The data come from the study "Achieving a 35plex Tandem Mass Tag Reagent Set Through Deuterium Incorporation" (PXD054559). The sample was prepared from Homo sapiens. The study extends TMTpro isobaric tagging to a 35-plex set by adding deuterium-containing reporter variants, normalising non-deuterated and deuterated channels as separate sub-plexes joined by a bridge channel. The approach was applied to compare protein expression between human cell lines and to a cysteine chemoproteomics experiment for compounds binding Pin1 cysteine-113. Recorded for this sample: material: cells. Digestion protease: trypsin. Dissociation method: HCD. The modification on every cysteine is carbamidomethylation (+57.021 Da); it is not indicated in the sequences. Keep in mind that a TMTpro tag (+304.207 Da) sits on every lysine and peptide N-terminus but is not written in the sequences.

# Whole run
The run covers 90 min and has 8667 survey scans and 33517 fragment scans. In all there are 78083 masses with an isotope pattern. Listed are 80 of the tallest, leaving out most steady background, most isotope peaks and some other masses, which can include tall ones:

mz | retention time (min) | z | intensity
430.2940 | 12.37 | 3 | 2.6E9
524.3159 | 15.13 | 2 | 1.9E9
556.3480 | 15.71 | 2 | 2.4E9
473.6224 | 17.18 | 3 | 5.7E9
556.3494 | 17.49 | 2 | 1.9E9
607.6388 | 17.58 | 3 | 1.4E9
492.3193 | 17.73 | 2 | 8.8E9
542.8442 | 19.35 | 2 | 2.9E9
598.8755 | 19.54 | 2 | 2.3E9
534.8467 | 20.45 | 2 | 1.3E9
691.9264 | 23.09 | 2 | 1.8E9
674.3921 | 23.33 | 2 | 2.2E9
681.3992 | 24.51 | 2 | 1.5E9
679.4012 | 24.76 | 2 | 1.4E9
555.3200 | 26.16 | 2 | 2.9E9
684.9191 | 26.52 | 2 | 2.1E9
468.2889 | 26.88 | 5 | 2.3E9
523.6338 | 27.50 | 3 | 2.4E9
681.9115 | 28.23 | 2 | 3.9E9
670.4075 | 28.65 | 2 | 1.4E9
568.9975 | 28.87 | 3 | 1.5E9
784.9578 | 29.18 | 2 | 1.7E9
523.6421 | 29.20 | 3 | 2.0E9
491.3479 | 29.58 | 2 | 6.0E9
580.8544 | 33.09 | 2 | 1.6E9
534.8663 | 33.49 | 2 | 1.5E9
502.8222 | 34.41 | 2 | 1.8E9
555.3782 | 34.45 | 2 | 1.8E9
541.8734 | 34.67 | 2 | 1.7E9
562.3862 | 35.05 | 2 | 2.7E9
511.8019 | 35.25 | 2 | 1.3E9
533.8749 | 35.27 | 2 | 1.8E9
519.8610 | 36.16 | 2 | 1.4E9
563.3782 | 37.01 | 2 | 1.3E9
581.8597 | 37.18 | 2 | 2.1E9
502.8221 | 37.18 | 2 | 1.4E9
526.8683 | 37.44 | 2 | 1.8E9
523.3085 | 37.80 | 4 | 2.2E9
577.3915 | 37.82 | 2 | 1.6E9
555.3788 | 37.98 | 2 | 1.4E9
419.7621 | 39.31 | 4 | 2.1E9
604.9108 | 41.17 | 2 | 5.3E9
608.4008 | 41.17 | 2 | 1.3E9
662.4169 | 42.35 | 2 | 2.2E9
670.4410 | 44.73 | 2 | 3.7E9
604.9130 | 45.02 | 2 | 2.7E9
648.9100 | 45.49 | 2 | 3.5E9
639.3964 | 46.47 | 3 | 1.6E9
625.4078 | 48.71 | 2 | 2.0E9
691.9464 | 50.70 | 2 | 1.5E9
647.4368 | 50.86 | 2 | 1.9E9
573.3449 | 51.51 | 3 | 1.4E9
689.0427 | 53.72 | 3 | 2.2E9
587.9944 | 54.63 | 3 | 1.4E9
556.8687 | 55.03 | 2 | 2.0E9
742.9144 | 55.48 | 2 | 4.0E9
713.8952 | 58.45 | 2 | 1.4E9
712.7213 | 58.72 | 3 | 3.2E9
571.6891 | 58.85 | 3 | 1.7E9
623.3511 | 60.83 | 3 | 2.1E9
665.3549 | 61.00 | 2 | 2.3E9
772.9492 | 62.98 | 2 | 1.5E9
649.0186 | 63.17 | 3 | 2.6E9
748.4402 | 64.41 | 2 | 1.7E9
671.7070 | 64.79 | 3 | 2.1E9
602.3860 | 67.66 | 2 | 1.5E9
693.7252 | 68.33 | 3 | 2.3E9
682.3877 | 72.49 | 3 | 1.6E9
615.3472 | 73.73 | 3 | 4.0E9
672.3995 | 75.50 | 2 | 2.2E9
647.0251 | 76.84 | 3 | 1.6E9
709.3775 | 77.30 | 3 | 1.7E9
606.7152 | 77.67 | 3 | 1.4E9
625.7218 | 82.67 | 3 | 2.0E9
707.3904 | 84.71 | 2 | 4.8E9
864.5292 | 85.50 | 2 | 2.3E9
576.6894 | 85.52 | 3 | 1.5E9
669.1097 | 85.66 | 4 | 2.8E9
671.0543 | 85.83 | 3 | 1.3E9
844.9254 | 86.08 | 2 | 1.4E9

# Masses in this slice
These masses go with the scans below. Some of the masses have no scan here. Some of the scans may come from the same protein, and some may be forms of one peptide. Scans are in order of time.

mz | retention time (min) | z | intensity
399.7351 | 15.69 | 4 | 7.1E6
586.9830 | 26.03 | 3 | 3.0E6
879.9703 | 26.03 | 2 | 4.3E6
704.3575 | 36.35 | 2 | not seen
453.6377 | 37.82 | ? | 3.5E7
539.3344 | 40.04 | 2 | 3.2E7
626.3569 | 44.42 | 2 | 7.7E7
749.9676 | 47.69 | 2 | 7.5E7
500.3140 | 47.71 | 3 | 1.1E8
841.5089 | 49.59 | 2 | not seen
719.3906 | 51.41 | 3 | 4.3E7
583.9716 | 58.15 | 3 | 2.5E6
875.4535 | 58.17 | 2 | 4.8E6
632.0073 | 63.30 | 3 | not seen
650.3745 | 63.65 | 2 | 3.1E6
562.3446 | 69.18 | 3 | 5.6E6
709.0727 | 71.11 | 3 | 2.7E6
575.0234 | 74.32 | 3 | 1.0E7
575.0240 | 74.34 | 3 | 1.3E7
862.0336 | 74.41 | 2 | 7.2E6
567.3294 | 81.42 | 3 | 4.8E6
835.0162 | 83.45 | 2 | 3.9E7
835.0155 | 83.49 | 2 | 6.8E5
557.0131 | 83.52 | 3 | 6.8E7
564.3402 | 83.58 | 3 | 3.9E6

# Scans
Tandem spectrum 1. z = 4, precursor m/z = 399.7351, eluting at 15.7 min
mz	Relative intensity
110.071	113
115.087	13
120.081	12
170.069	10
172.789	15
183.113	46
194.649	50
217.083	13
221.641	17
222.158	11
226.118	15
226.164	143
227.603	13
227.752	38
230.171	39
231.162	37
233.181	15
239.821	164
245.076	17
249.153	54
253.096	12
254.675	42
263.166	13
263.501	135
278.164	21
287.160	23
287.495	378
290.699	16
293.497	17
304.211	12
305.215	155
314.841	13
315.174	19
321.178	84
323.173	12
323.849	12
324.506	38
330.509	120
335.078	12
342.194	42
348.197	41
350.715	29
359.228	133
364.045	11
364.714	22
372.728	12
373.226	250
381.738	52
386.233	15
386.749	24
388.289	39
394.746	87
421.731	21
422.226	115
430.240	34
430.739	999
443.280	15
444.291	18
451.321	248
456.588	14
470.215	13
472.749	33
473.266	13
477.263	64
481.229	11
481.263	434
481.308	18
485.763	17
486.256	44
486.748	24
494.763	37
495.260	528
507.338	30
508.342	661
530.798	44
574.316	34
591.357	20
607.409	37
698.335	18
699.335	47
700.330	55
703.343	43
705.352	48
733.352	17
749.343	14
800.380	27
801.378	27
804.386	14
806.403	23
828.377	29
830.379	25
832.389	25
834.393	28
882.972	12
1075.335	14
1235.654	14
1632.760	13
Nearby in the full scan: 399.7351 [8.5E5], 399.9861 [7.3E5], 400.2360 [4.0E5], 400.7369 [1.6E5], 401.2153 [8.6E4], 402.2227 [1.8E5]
Annotated peaks: 451.321 [y1 +K], 226.164 [y1^2], 508.342 [y2 +G], 254.675 [y2^2], 607.409 [y3 +V], 304.211 [y3^2], 231.162 [b1^2 +R], 373.226 [b3^2 +FH], 249.153 [b3^3], 430.739 [b4^2 +D], 287.495 [b4^3], 495.260 [b5^2 +E], 330.509 [b5^3], 591.357 [b2-NH3], 364.714 [b3-NH3^2], 421.731 [b4-H2O^2], 422.226 [b4-NH3^2], 486.256 [b5-H2O^2], 486.748 [b5-NH3^2], 217.083 [int(DE-CO)], 245.076 [int(DE)], 253.096 [int(HD)], 110.071 [immonium H], 120.081 [immonium F], 305.215 [tag ion]
Candidate: RFHDEVGK
How sure: 0.98
Other contenders: n/a
From: ADP-ribosylation factor-binding protein GGA1 (GGA1, Q9UJY5)

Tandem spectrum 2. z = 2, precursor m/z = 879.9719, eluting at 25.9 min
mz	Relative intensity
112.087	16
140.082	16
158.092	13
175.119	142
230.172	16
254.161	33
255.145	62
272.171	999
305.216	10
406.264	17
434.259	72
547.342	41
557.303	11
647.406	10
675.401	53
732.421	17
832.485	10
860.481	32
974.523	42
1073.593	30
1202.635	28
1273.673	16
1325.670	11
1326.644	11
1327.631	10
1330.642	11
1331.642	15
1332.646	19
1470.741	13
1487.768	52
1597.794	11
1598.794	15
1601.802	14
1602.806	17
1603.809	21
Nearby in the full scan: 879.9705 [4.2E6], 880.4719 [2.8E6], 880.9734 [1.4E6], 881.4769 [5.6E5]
Annotated peaks: 175.119 [y1 +R], 272.171 [y2 +P], 557.303 [y5 +AVD], 434.259 [b1 +E], 547.342 [b2 +L], 675.401 [b3 +Q], 732.421 [b4 +G], 860.481 [b5 +Q], 974.523 [b6 +N], 1073.593 [b7 +V], 1202.635 [b8 +E], 1273.673 [b9 +A], 1487.768 [b11 +VD], 158.092 [y1-NH3], 254.161 [y2-H2O], 255.145 [y2-NH3], 1470.741 [b11-NH3], 406.264 [a1], 647.406 [a3], 832.485 [a5], 112.087 [immonium R-NH3], 305.216 [tag ion]
Candidate: ELQGQNVEAVDPR
How sure: 0.99
Other contenders: n/a
From: Ankyrin repeat domain-containing protein 13A (ANKRD13A, Q8IZ07)

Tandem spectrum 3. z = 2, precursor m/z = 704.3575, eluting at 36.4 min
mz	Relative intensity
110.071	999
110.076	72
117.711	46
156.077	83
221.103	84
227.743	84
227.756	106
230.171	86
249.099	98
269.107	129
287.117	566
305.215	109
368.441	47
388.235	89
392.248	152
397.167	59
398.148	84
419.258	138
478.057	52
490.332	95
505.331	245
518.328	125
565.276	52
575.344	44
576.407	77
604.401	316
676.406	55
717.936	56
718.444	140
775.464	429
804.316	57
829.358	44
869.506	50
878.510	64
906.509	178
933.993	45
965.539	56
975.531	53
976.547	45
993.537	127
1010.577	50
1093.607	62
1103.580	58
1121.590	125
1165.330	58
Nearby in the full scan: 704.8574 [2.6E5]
Annotated peaks: 287.117 [y2 +HM], 804.316 [y7], 392.248 [b1 +S], 505.331 [b2 +L], 604.401 [b3 +V], 718.444 [b4 +N], 775.464 [b5 +G], 906.509 [b6 +M], 993.537 [b7 +S], 1121.590 [b8 +Q], 269.107 [y2-H2O], 397.167 [y3-H2O], 398.148 [y3-NH3], 975.531 [b7-H2O], 1103.580 [b8-H2O], 576.407 [a3], 878.510 [a6], 965.539 [a7], 1093.607 [a8], 110.071 [immonium H], 305.215 [tag ion]
Candidate: SLVNGMSQHM
How sure: 0.99
Other contenders: n/a
From: Exocyst complex component 6 (EXOC6, Q8TAG9)

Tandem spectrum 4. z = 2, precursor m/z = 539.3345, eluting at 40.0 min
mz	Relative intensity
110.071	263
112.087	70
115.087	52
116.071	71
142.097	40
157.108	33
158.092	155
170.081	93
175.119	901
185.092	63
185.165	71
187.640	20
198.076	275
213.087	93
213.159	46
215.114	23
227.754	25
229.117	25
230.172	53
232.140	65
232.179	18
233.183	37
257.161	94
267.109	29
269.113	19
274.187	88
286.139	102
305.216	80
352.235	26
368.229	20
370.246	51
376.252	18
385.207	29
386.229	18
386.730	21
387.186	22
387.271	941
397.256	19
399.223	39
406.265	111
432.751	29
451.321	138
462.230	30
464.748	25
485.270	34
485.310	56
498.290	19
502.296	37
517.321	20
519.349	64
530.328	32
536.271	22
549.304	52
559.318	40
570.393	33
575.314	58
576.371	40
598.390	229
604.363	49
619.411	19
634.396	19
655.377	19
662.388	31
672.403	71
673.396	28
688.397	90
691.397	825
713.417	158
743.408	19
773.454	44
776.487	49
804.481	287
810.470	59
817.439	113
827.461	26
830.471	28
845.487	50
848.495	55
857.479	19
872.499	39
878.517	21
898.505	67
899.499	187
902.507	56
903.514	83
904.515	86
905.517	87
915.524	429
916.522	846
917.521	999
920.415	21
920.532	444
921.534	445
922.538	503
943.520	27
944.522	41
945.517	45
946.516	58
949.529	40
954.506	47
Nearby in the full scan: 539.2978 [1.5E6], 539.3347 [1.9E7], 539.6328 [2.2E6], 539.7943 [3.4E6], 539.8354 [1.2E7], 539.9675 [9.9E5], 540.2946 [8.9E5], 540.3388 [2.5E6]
Annotated peaks: 175.119 [y1 +R], 274.187 [y2 +V], 387.271 [y3 +L], 502.296 [y4 +D], 559.318 [y5 +G], 672.403 [y6 +L], 406.265 [b1 +T], 519.349 [b2 +L], 576.371 [b3 +G], 691.397 [b4 +D], 804.481 [b5 +L], 157.108 [y1-H2O], 158.092 [y1-NH3], 257.161 [y2-NH3], 370.246 [y3-NH3], 485.270 [y4-NH3], 655.377 [y6-NH3], 673.396 [b4-H2O], 776.487 [a5], 530.328 [parent-H2O^2], 286.139 [int(LGD)], 385.207 [int(GDLV)], 399.223 [int(LGDL)], 112.087 [immonium R-NH3], 305.216 [tag ion]
Candidate: TLGDLVR
How sure: 0.99
Other contenders: n/a
From: Stalled ribosome sensor GCN1 (GCN1, Q92616)

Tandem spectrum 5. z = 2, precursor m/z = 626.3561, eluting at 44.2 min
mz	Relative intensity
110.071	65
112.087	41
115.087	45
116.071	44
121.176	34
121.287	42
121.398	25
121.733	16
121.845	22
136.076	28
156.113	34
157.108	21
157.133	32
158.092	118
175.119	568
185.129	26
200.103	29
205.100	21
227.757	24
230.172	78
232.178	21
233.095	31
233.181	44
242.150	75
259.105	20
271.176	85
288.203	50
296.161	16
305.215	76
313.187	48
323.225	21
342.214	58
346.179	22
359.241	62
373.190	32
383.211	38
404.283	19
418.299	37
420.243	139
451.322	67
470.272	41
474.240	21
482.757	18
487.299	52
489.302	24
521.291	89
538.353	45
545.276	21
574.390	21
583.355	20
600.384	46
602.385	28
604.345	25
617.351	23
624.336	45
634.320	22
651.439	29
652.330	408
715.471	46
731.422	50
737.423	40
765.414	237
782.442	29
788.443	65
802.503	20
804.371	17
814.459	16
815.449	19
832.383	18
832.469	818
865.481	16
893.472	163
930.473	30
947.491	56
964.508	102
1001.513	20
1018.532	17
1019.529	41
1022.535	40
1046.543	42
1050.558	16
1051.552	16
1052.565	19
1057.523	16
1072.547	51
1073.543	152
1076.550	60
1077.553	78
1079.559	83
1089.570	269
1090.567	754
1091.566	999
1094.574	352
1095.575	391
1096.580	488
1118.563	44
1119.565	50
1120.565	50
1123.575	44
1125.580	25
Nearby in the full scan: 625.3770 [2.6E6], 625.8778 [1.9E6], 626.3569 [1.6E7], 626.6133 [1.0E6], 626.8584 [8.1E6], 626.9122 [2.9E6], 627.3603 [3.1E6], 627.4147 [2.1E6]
Annotated peaks: 175.119 [y1 +R], 288.203 [y2 +L], 359.241 [y3 +A], 487.299 [y4 +Q], 600.384 [y5 +L], 731.422 [y6 +M], 832.469 [y7 +T], 420.243 [b1 +D], 521.291 [b2 +T], 652.330 [b3 +M], 765.414 [b4 +L], 893.472 [b5 +Q], 964.508 [b6 +A], 157.108 [y1-H2O], 158.092 [y1-NH3], 271.176 [y2-NH3], 342.214 [y3-NH3], 470.272 [y4-NH3], 583.355 [y5-NH3], 814.459 [y7-H2O], 815.449 [y7-NH3], 634.320 [b3-H2O], 947.491 [b6-NH3], 624.336 [a3], 737.423 [a4], 865.481 [a5], 617.351 [parent-H2O^2], 313.187 [int(LQA)], 346.179 [int(TML)], 373.190 [int(MLQ)], 474.240 [int(TMLQ)], 112.087 [immonium R-NH3], 305.215 [tag ion]
Candidate: DTMLQALR
How sure: 0.99
Other contenders: n/a
From: Stalled ribosome sensor GCN1 (GCN1, Q92616)

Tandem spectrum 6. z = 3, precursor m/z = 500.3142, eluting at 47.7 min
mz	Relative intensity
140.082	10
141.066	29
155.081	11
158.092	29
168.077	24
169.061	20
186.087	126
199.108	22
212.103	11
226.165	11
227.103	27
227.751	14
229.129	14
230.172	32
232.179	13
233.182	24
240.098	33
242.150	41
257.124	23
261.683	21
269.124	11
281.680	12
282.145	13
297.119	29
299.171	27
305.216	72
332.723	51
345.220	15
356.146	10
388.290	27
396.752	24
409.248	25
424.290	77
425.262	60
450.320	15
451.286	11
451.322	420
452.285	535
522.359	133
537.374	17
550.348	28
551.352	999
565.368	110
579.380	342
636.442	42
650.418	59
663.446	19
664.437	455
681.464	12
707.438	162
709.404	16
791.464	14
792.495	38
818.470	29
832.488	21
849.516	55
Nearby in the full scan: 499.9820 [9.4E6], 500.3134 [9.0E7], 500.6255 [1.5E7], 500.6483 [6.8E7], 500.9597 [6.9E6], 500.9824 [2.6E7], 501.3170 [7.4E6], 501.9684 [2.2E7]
Annotated peaks: 451.322 [y1 +K], 226.165 [y1^2], 522.359 [y2 +A], 261.683 [y2^2], 579.380 [y3 +G], 650.418 [y4 +A], 707.438 [y5 +G], 452.285 [b1 +F], 551.352 [b2 +V], 664.437 [b3 +I], 792.495 [b4 +Q], 849.516 [b5 +G], 281.680 [y3-NH3^2], 818.470 [y6-NH3], 832.488 [b5-NH3], 424.290 [a1], 636.442 [a3], 158.092 [int(QG-CO)], 186.087 [int(QG)], 242.150 [int(IQ)], 257.124 [int(QGA)], 299.171 [int(IQG)], 305.216 [tag ion]
Candidate: FVIQGAGAK
How sure: 0.99
Other contenders: n/a
From: Stalled ribosome sensor GCN1 (GCN1, Q92616)

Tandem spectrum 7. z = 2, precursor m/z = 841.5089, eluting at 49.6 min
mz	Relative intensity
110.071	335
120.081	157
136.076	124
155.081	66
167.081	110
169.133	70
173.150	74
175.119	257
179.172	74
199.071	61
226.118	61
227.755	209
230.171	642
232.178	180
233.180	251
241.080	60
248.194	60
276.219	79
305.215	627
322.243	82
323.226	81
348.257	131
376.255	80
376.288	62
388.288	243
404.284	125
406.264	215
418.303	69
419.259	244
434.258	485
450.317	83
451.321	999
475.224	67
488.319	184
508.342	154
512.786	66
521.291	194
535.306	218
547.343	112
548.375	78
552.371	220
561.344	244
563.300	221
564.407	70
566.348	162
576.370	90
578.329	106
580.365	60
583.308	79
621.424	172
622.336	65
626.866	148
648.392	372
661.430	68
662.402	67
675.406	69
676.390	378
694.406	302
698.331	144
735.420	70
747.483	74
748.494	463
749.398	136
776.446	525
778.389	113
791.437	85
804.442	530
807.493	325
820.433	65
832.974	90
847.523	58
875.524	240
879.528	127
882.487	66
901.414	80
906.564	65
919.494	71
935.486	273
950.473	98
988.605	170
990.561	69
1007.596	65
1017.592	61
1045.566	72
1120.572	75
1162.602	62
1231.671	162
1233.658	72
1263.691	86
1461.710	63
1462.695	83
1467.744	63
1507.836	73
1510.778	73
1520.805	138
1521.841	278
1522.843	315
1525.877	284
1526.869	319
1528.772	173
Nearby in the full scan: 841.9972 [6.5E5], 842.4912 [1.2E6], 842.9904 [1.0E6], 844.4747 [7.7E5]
Annotated peaks: 451.321 [y1 +K], 566.348 [y2 +D], 694.406 [y3 +Q], 807.493 [y4 +L], 906.564 [y5 +V], 434.258 [b1 +E], 535.306 [b2 +T], 648.392 [b3 +I], 776.446 [b4 +Q], 875.524 [b5 +V], 988.605 [b6 +L], 676.390 [y3-H2O], 1017.592 [y6-NH3], 406.264 [a1], 847.523 [a5], 305.215 [tag ion]
Candidate: ETIQVLQDK
How sure: 0.90
Other contenders: n/a
From: Centromere-associated protein E (CENPE, Q02224)

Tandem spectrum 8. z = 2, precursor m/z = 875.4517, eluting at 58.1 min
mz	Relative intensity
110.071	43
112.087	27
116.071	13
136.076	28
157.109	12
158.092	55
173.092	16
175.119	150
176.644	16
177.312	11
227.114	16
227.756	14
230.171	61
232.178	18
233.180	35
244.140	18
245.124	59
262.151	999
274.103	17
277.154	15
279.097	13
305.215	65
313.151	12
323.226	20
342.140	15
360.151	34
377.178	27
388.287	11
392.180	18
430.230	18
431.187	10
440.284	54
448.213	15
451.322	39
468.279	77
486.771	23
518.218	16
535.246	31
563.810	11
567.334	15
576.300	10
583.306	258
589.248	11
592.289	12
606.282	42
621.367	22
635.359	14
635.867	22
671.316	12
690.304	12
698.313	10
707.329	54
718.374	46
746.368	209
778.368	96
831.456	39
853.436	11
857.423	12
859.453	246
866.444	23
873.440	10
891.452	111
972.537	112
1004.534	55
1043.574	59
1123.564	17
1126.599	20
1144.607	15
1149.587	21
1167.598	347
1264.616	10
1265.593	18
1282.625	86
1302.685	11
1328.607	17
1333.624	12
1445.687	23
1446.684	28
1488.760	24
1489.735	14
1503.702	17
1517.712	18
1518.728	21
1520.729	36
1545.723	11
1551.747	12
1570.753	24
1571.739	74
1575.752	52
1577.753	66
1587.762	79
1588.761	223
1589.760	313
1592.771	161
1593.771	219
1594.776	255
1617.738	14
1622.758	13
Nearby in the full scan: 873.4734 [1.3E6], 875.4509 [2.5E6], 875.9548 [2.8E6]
Annotated peaks: 175.119 [y1 +R], 262.151 [y2 +S], 377.178 [y3 +D], 448.213 [y4 +A], 535.246 [y5 +S], 606.282 [y6 +A], 707.329 [y7 +T], 778.368 [y8 +A], 891.452 [y9 +L], 1004.534 [y10 +I], 1167.598 [y11 +Y], 1282.625 [y12 +D], 468.279 [b1 +Y], 583.306 [b2 +D], 746.368 [b3 +Y], 859.453 [b4 +I], 972.537 [b5 +L], 1043.574 [b6 +A], 1144.607 [b7 +T], 1302.685 [b9 +AS], 1488.760 [b11 +AD], 157.109 [y1-H2O], 158.092 [y1-NH3], 244.140 [y2-H2O], 245.124 [y2-NH3], 360.151 [y3-NH3], 431.187 [y4-NH3], 518.218 [y5-NH3], 690.304 [y7-NH3], 873.440 [y9-H2O], 1149.587 [y11-H2O], 1264.616 [y12-H2O], 1265.593 [y12-NH3], 1126.599 [b7-H2O], 440.284 [a1], 718.374 [a3], 831.456 [a4], 866.444 [parent-H2O^2], 173.092 [int(AT)], 274.103 [int(SAD)], 277.154 [int(YI)], 279.097 [int(DY)], 392.180 [int(DYI)], 112.087 [immonium R-NH3], 136.076 [immonium Y], 305.215 [tag ion]
Candidate: YDYILATASADSR
How sure: 0.99
Other contenders: n/a
From: DNA excision repair protein ERCC-8 (ERCC8, Q13216)

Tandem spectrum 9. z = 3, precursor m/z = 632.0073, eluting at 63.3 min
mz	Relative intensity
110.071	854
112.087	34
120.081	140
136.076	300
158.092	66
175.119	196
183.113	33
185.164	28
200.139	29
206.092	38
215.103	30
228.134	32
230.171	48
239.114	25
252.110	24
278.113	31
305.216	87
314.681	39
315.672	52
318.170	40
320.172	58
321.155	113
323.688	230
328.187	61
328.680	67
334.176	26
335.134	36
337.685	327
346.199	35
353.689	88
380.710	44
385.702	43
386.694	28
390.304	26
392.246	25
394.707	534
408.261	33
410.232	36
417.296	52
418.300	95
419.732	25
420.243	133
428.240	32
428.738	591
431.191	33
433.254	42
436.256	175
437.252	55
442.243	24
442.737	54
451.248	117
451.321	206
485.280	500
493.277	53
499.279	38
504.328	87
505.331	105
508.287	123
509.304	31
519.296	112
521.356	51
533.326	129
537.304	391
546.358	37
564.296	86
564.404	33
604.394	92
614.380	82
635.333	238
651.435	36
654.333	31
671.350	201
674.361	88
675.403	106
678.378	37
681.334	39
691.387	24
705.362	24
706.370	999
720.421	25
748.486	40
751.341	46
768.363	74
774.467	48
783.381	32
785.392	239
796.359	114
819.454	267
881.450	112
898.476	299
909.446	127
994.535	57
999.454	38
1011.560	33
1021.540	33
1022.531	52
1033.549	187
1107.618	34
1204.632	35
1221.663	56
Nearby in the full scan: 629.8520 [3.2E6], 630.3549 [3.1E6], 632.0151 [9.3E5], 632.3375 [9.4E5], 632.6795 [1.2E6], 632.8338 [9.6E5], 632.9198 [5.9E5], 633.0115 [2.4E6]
Annotated peaks: 451.321 [y1 +K], 564.404 [y2 +I], 651.435 [y3 +S], 748.486 [y4 +P], 420.243 [b1 +D], 654.333 [b3 +FS], 783.381 [b4 +E], 999.454 [b6 +SE], 392.246 [a1], 120.081 [immonium F], 305.216 [tag ion]
Candidate: DFSESEFPSIK
How sure: 0.90
Other contenders: n/a
From: Centromere-associated protein E (CENPE, Q02224)

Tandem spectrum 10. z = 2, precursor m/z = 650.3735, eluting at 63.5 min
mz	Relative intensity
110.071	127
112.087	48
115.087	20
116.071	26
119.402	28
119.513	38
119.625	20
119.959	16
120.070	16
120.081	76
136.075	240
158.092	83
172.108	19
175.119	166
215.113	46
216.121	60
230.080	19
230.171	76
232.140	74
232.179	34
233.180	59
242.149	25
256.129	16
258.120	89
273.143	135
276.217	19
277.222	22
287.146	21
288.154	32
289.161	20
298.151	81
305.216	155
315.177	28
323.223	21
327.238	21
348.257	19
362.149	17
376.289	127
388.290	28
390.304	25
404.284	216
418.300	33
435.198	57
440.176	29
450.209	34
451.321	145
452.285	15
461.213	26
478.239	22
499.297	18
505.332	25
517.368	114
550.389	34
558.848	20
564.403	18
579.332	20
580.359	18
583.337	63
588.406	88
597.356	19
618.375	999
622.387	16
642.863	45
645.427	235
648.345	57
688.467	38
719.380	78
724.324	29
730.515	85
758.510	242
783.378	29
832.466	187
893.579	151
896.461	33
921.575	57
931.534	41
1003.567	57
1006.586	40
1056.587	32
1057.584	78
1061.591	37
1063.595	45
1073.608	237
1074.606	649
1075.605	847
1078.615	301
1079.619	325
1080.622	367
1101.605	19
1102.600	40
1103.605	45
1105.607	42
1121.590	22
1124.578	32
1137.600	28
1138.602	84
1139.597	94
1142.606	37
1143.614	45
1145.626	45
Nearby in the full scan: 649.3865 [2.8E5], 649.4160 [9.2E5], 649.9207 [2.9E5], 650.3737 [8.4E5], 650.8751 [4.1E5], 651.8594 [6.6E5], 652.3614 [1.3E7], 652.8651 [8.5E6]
Annotated peaks: 175.119 [y1 +R], 232.140 [y2 +G], 783.378 [y7], 896.461 [y8 +L], 404.284 [b1 +V], 517.368 [b2 +L], 588.406 [b3 +A], 645.427 [b4 +G], 758.510 [b5 +L], 921.575 [b6 +Y], 158.092 [y1-NH3], 215.113 [y2-NH3], 315.177 [y3-CH4SO], 362.149 [y3-NH3], 478.239 [y4-CH4SO], 648.345 [y6-CH4SO], 719.380 [y7-CH4SO], 832.466 [y8-CH4SO], 376.289 [a1], 730.515 [a5], 893.579 [a6], 618.375 [parent-CH4SO^2], 112.087 [immonium R-NH3], 136.075 [immonium Y], 305.216 [tag ion]
Candidate: VLAGLYM(+15.99)GR
How sure: 0.99
Other contenders: n/a
From: Stalled ribosome sensor GCN1 (GCN1, Q92616)

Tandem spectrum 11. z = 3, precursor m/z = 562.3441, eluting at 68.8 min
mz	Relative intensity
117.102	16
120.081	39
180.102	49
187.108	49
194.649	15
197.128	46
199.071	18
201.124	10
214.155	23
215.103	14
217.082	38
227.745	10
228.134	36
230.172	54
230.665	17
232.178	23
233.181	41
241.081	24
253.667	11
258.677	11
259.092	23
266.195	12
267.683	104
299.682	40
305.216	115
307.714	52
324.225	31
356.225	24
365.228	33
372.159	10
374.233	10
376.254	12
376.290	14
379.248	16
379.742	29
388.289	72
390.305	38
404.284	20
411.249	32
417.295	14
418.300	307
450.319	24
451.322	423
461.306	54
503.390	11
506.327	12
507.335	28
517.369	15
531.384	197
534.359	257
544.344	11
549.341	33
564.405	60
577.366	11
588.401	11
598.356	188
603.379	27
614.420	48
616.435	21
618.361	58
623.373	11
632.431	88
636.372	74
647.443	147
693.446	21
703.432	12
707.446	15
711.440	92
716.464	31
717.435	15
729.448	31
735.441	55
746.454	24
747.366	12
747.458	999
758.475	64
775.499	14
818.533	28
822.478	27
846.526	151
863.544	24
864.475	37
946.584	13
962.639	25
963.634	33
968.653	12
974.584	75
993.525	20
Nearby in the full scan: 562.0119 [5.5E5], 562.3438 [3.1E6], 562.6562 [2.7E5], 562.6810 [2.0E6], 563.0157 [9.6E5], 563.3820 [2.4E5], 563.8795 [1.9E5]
Annotated peaks: 451.322 [y1 +K], 598.356 [y2 +M(+15.99)], 299.682 [y2^2], 711.440 [y3 +L], 356.225 [y3^2], 418.300 [b1 +L], 531.384 [b2 +L], 632.431 [b3 +T], 747.458 [b4 +D], 846.526 [b5 +V], 974.584 [b6 +Q], 534.359 [y2-CH4SO], 267.683 [y2-CH4SO^2], 647.443 [y3-CH4SO], 324.225 [y3-CH4SO^2], 775.499 [y4-CH4SO], 822.478 [y4-NH3], 614.420 [b3-H2O], 729.448 [b4-H2O], 390.305 [a1], 503.390 [a2], 818.533 [a5], 187.108 [int(DV-CO)], 199.071 [int(TD-H2O)], 215.103 [int(DV)], 217.082 [int(TD)], 228.134 [int(VQ)], 305.216 [tag ion]
Candidate: LLTDVQLM(+15.99)K
How sure: 0.99
Other contenders: n/a
From: Heat shock factor protein 1 (HSF1, Q00613)

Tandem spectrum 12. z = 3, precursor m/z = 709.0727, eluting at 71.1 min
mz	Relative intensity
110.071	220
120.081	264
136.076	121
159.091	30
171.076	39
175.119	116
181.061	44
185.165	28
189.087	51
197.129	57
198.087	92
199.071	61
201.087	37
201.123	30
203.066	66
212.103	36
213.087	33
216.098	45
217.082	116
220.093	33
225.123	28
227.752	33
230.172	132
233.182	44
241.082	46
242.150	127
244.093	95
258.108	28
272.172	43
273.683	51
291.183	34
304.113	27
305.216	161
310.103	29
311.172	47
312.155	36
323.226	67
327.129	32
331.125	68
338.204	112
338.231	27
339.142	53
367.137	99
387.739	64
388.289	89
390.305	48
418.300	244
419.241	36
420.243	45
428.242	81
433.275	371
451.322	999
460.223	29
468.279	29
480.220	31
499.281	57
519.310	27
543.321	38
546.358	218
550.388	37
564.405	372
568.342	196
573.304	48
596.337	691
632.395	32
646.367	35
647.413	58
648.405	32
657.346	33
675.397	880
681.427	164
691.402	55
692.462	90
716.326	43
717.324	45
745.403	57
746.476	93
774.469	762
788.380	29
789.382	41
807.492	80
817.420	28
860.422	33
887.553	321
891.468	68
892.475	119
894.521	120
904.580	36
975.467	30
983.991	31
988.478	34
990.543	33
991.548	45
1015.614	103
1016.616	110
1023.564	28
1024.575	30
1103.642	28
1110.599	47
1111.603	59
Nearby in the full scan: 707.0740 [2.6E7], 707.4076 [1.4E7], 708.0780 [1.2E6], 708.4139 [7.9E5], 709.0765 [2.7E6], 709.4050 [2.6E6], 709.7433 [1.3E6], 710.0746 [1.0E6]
Annotated peaks: 451.322 [y1 +K], 564.405 [y2 +L], 692.462 [y3 +Q], 807.492 [y4 +D], 894.521 [y5 +S], 1023.564 [y6 +E], 1110.599 [y7 +S], 418.300 [b1 +L], 546.358 [b2 +Q], 675.397 [b3 +E], 774.469 [b4 +V], 887.553 [b5 +L], 1015.614 [b6 +Q], 390.305 [a1], 746.476 [a4], 189.087 [int(SE-CO)], 198.087 [int(QS-H2O)], 199.071 [int(SE-H2O)], 203.066 [int(SD)], 216.098 [int(QS)], 217.082 [int(SE)], 242.150 [int(LQ)], 244.093 [int(DQ)], 258.108 [int(QE)], 304.113 [int(SES)], 331.125 [int(SDQ)], 305.216 [tag ion], 1016.616 [b6 M+1], 1024.575 [y6 M+1], 1111.603 [y7 M+1]
Candidate: LQEVLQSESDQLK
How sure: 0.99
Other contenders: n/a
From: Centromere-associated protein E (CENPE, Q02224)

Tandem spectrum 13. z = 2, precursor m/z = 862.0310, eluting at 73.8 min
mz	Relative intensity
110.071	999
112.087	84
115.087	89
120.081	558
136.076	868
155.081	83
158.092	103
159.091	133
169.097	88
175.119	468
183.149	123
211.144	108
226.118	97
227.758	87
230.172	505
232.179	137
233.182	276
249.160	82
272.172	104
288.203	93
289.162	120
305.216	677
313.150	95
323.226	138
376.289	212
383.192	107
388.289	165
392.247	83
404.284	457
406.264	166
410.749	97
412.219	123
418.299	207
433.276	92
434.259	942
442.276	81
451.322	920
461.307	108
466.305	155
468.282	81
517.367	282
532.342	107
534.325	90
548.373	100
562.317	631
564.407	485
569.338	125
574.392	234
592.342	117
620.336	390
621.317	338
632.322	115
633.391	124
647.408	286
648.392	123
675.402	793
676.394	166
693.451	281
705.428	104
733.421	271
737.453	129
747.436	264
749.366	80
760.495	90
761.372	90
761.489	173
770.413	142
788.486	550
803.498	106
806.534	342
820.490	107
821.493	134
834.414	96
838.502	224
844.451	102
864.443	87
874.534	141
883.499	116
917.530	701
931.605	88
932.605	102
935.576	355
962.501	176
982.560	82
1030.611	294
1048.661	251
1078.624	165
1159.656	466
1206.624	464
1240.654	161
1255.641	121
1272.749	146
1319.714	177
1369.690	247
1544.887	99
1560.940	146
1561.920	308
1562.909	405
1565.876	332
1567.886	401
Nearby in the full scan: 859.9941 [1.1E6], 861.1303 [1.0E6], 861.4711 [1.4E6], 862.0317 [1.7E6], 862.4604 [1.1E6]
Annotated peaks: 451.322 [y1 +K], 564.407 [y2 +L], 693.451 [y3 +E], 806.534 [y4 +L], 935.576 [y5 +E], 1048.661 [y6 +I], 434.259 [b1 +E], 562.317 [b2 +Q], 675.402 [b3 +I], 788.486 [b4 +I], 917.530 [b5 +E], 1030.611 [b6 +L], 1159.656 [b7 +E], 1272.749 [b8 +L], 406.264 [a1], 534.325 [a2], 647.408 [a3], 760.495 [a4], 305.216 [tag ion]
Candidate: EQIIELELK
How sure: 0.99
Other contenders: n/a
From: Stalled ribosome sensor GCN1 (GCN1, Q92616)

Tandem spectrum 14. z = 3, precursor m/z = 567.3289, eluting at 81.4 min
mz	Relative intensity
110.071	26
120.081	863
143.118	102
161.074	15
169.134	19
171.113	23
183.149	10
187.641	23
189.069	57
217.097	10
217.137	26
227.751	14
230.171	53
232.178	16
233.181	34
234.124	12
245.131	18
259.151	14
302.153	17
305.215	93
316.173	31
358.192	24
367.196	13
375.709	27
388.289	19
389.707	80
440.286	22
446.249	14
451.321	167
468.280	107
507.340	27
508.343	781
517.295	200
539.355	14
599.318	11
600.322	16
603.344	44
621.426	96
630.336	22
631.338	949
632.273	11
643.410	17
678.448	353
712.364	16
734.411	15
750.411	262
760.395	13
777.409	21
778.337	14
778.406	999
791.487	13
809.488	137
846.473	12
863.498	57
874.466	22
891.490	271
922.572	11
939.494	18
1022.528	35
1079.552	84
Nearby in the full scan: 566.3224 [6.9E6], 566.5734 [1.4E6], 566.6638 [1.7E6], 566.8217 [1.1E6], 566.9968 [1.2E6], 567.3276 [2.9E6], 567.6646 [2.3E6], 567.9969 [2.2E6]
Annotated peaks: 451.321 [y1 +K], 508.343 [y2 +G], 621.426 [y3 +L], 678.448 [y4 +G], 809.488 [y5 +M], 922.572 [y6 +L], 517.295 [b2 +PD], 631.338 [b3 +N], 778.406 [b4 +F], 891.490 [b5 +L], 1022.528 [b6 +M], 1079.552 [b7 +G], 760.395 [b4-H2O], 874.466 [b5-NH3], 603.344 [a3], 750.411 [a4], 863.498 [a5], 143.118 [int(GL-CO)], 161.074 [int(MG-CO)], 171.113 [int(GL)], 189.069 [int(MG)], 217.137 [int(LM-CO)], 245.131 [int(LM)], 302.153 [int(LMG)], 120.081 [immonium F], 305.215 [tag ion]
Candidate: PDNFLMGLGK
How sure: 0.99
Other contenders: n/a
From: Casein kinase I isoform epsilon (CSNK1E, P49674) (or a close relative)

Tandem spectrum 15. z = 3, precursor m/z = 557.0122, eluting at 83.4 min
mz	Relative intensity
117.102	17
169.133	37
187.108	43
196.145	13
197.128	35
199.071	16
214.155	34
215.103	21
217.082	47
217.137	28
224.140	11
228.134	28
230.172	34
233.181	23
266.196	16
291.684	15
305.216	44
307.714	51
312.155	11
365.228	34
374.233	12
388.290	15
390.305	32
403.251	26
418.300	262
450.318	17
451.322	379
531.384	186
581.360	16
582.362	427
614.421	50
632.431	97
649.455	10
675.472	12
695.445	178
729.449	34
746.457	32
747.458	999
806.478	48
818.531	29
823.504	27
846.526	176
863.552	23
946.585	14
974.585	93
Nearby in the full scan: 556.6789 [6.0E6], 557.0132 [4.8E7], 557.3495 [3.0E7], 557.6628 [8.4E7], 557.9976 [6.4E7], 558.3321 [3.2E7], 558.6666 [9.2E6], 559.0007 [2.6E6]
Against scan 11, the neutral mass is about 16.00 Da lighter. Recurring here: that scan's b1, b2, b3, b4, b5, b6 and y1. Moved by the same mass, divided by the ion's charge: that scan's y2 to 582.362, y2^2 to 291.684, y3 to 695.445.
Annotated peaks: 451.322 [y1 +K], 582.362 [y2 +M], 291.684 [y2^2], 695.445 [y3 +L], 823.504 [y4 +Q], 418.300 [b1 +L], 531.384 [b2 +L], 632.431 [b3 +T], 747.458 [b4 +D], 846.526 [b5 +V], 974.585 [b6 +Q], 806.478 [y4-NH3], 614.421 [b3-H2O], 729.449 [b4-H2O], 390.305 [a1], 818.531 [a5], 946.585 [a6], 187.108 [int(DV-CO)], 199.071 [int(TD-H2O)], 215.103 [int(DV)], 217.082 [int(TD)], 228.134 [int(VQ)], 305.216 [tag ion]
Candidate: LLTDVQLMK
How sure: 0.99
Other contenders: n/a
From: Heat shock factor protein 1 (HSF1, Q00613)

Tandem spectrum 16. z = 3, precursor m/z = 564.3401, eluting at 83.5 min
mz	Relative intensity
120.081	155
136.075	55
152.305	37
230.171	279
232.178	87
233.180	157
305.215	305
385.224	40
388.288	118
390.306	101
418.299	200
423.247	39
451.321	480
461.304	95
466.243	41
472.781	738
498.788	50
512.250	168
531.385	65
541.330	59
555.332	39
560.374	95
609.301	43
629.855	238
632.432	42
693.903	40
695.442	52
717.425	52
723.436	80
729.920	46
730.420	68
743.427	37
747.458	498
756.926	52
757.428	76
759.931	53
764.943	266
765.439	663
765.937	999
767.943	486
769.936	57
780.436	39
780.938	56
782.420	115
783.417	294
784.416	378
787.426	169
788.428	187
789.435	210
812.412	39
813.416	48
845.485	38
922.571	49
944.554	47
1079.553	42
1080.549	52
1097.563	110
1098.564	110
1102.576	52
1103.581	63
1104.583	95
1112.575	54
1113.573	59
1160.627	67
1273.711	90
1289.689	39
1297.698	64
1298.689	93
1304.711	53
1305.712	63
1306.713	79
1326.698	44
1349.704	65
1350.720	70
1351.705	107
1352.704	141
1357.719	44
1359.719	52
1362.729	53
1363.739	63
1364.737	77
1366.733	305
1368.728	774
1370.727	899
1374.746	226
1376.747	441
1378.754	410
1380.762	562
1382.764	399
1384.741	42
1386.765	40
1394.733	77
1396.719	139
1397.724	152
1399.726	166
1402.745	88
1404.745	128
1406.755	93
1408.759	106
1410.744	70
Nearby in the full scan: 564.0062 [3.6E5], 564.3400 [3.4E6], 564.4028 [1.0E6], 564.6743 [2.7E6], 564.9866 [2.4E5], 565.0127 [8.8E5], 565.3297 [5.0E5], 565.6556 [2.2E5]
Annotated peaks: no assignments
Candidate: no reliable match

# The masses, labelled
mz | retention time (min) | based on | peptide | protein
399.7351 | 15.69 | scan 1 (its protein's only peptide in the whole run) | RFHDEVGK | GGA1 (rests on one peptide)
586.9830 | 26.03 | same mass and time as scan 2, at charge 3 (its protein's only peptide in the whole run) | ELQGQNVEAVDPR | ANKRD13A (rests on one peptide)
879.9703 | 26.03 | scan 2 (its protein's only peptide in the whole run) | ELQGQNVEAVDPR | ANKRD13A (rests on one peptide)
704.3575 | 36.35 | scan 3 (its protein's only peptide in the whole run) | SLVNGMSQHM | EXOC6 (rests on one peptide)
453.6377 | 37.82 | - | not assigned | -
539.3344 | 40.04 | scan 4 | TLGDLVR | GCN1
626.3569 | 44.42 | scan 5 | DTMLQALR | GCN1
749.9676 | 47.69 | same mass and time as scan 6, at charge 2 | FVIQGAGAK | GCN1
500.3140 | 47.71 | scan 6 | FVIQGAGAK | GCN1
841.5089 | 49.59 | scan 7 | ETIQVLQDK | CENPE
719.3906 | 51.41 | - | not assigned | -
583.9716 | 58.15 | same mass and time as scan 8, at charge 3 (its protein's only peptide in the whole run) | YDYILATASADSR | ERCC8 (rests on one peptide)
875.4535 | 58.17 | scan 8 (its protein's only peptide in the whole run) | YDYILATASADSR | ERCC8 (rests on one peptide)
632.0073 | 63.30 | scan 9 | DFSESEFPSIK | CENPE
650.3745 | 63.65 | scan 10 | VLAGLYM(+15.99)GR | GCN1
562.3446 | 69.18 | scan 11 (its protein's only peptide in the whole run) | LLTDVQLM(+15.99)K | HSF1 (rests on one peptide)
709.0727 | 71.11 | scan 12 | LQEVLQSESDQLK | CENPE
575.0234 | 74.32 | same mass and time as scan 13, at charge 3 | EQIIELELK | GCN1
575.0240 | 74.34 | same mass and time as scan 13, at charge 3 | EQIIELELK | GCN1
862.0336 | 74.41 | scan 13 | EQIIELELK | GCN1
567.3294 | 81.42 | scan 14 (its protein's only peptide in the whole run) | PDNFLMGLGK | CSNK1E (or a close relative) (rests on one peptide)
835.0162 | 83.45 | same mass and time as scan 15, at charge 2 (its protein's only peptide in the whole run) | LLTDVQLMK | HSF1 (rests on one peptide)
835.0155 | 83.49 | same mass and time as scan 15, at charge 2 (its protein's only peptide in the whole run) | LLTDVQLMK | HSF1 (rests on one peptide)
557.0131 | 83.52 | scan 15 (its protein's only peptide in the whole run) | LLTDVQLMK | HSF1 (rests on one peptide)
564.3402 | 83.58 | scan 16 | not assigned | -

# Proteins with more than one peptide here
- Scans 4, 5, 6, 10 and 13: 5 peptides of Stalled ribosome sensor GCN1 (GCN1, Q92616). These scans cover residues 803-811, 1885-1893, 1948-1954 and 2402-2418 of its 2671 residues.
- Scans 7, 9 and 12: 3 peptides of Centromere-associated protein E (CENPE, Q02224). These scans cover residues 1450-1462, 2245-2255 and 2437-2445 of its 2701 residues.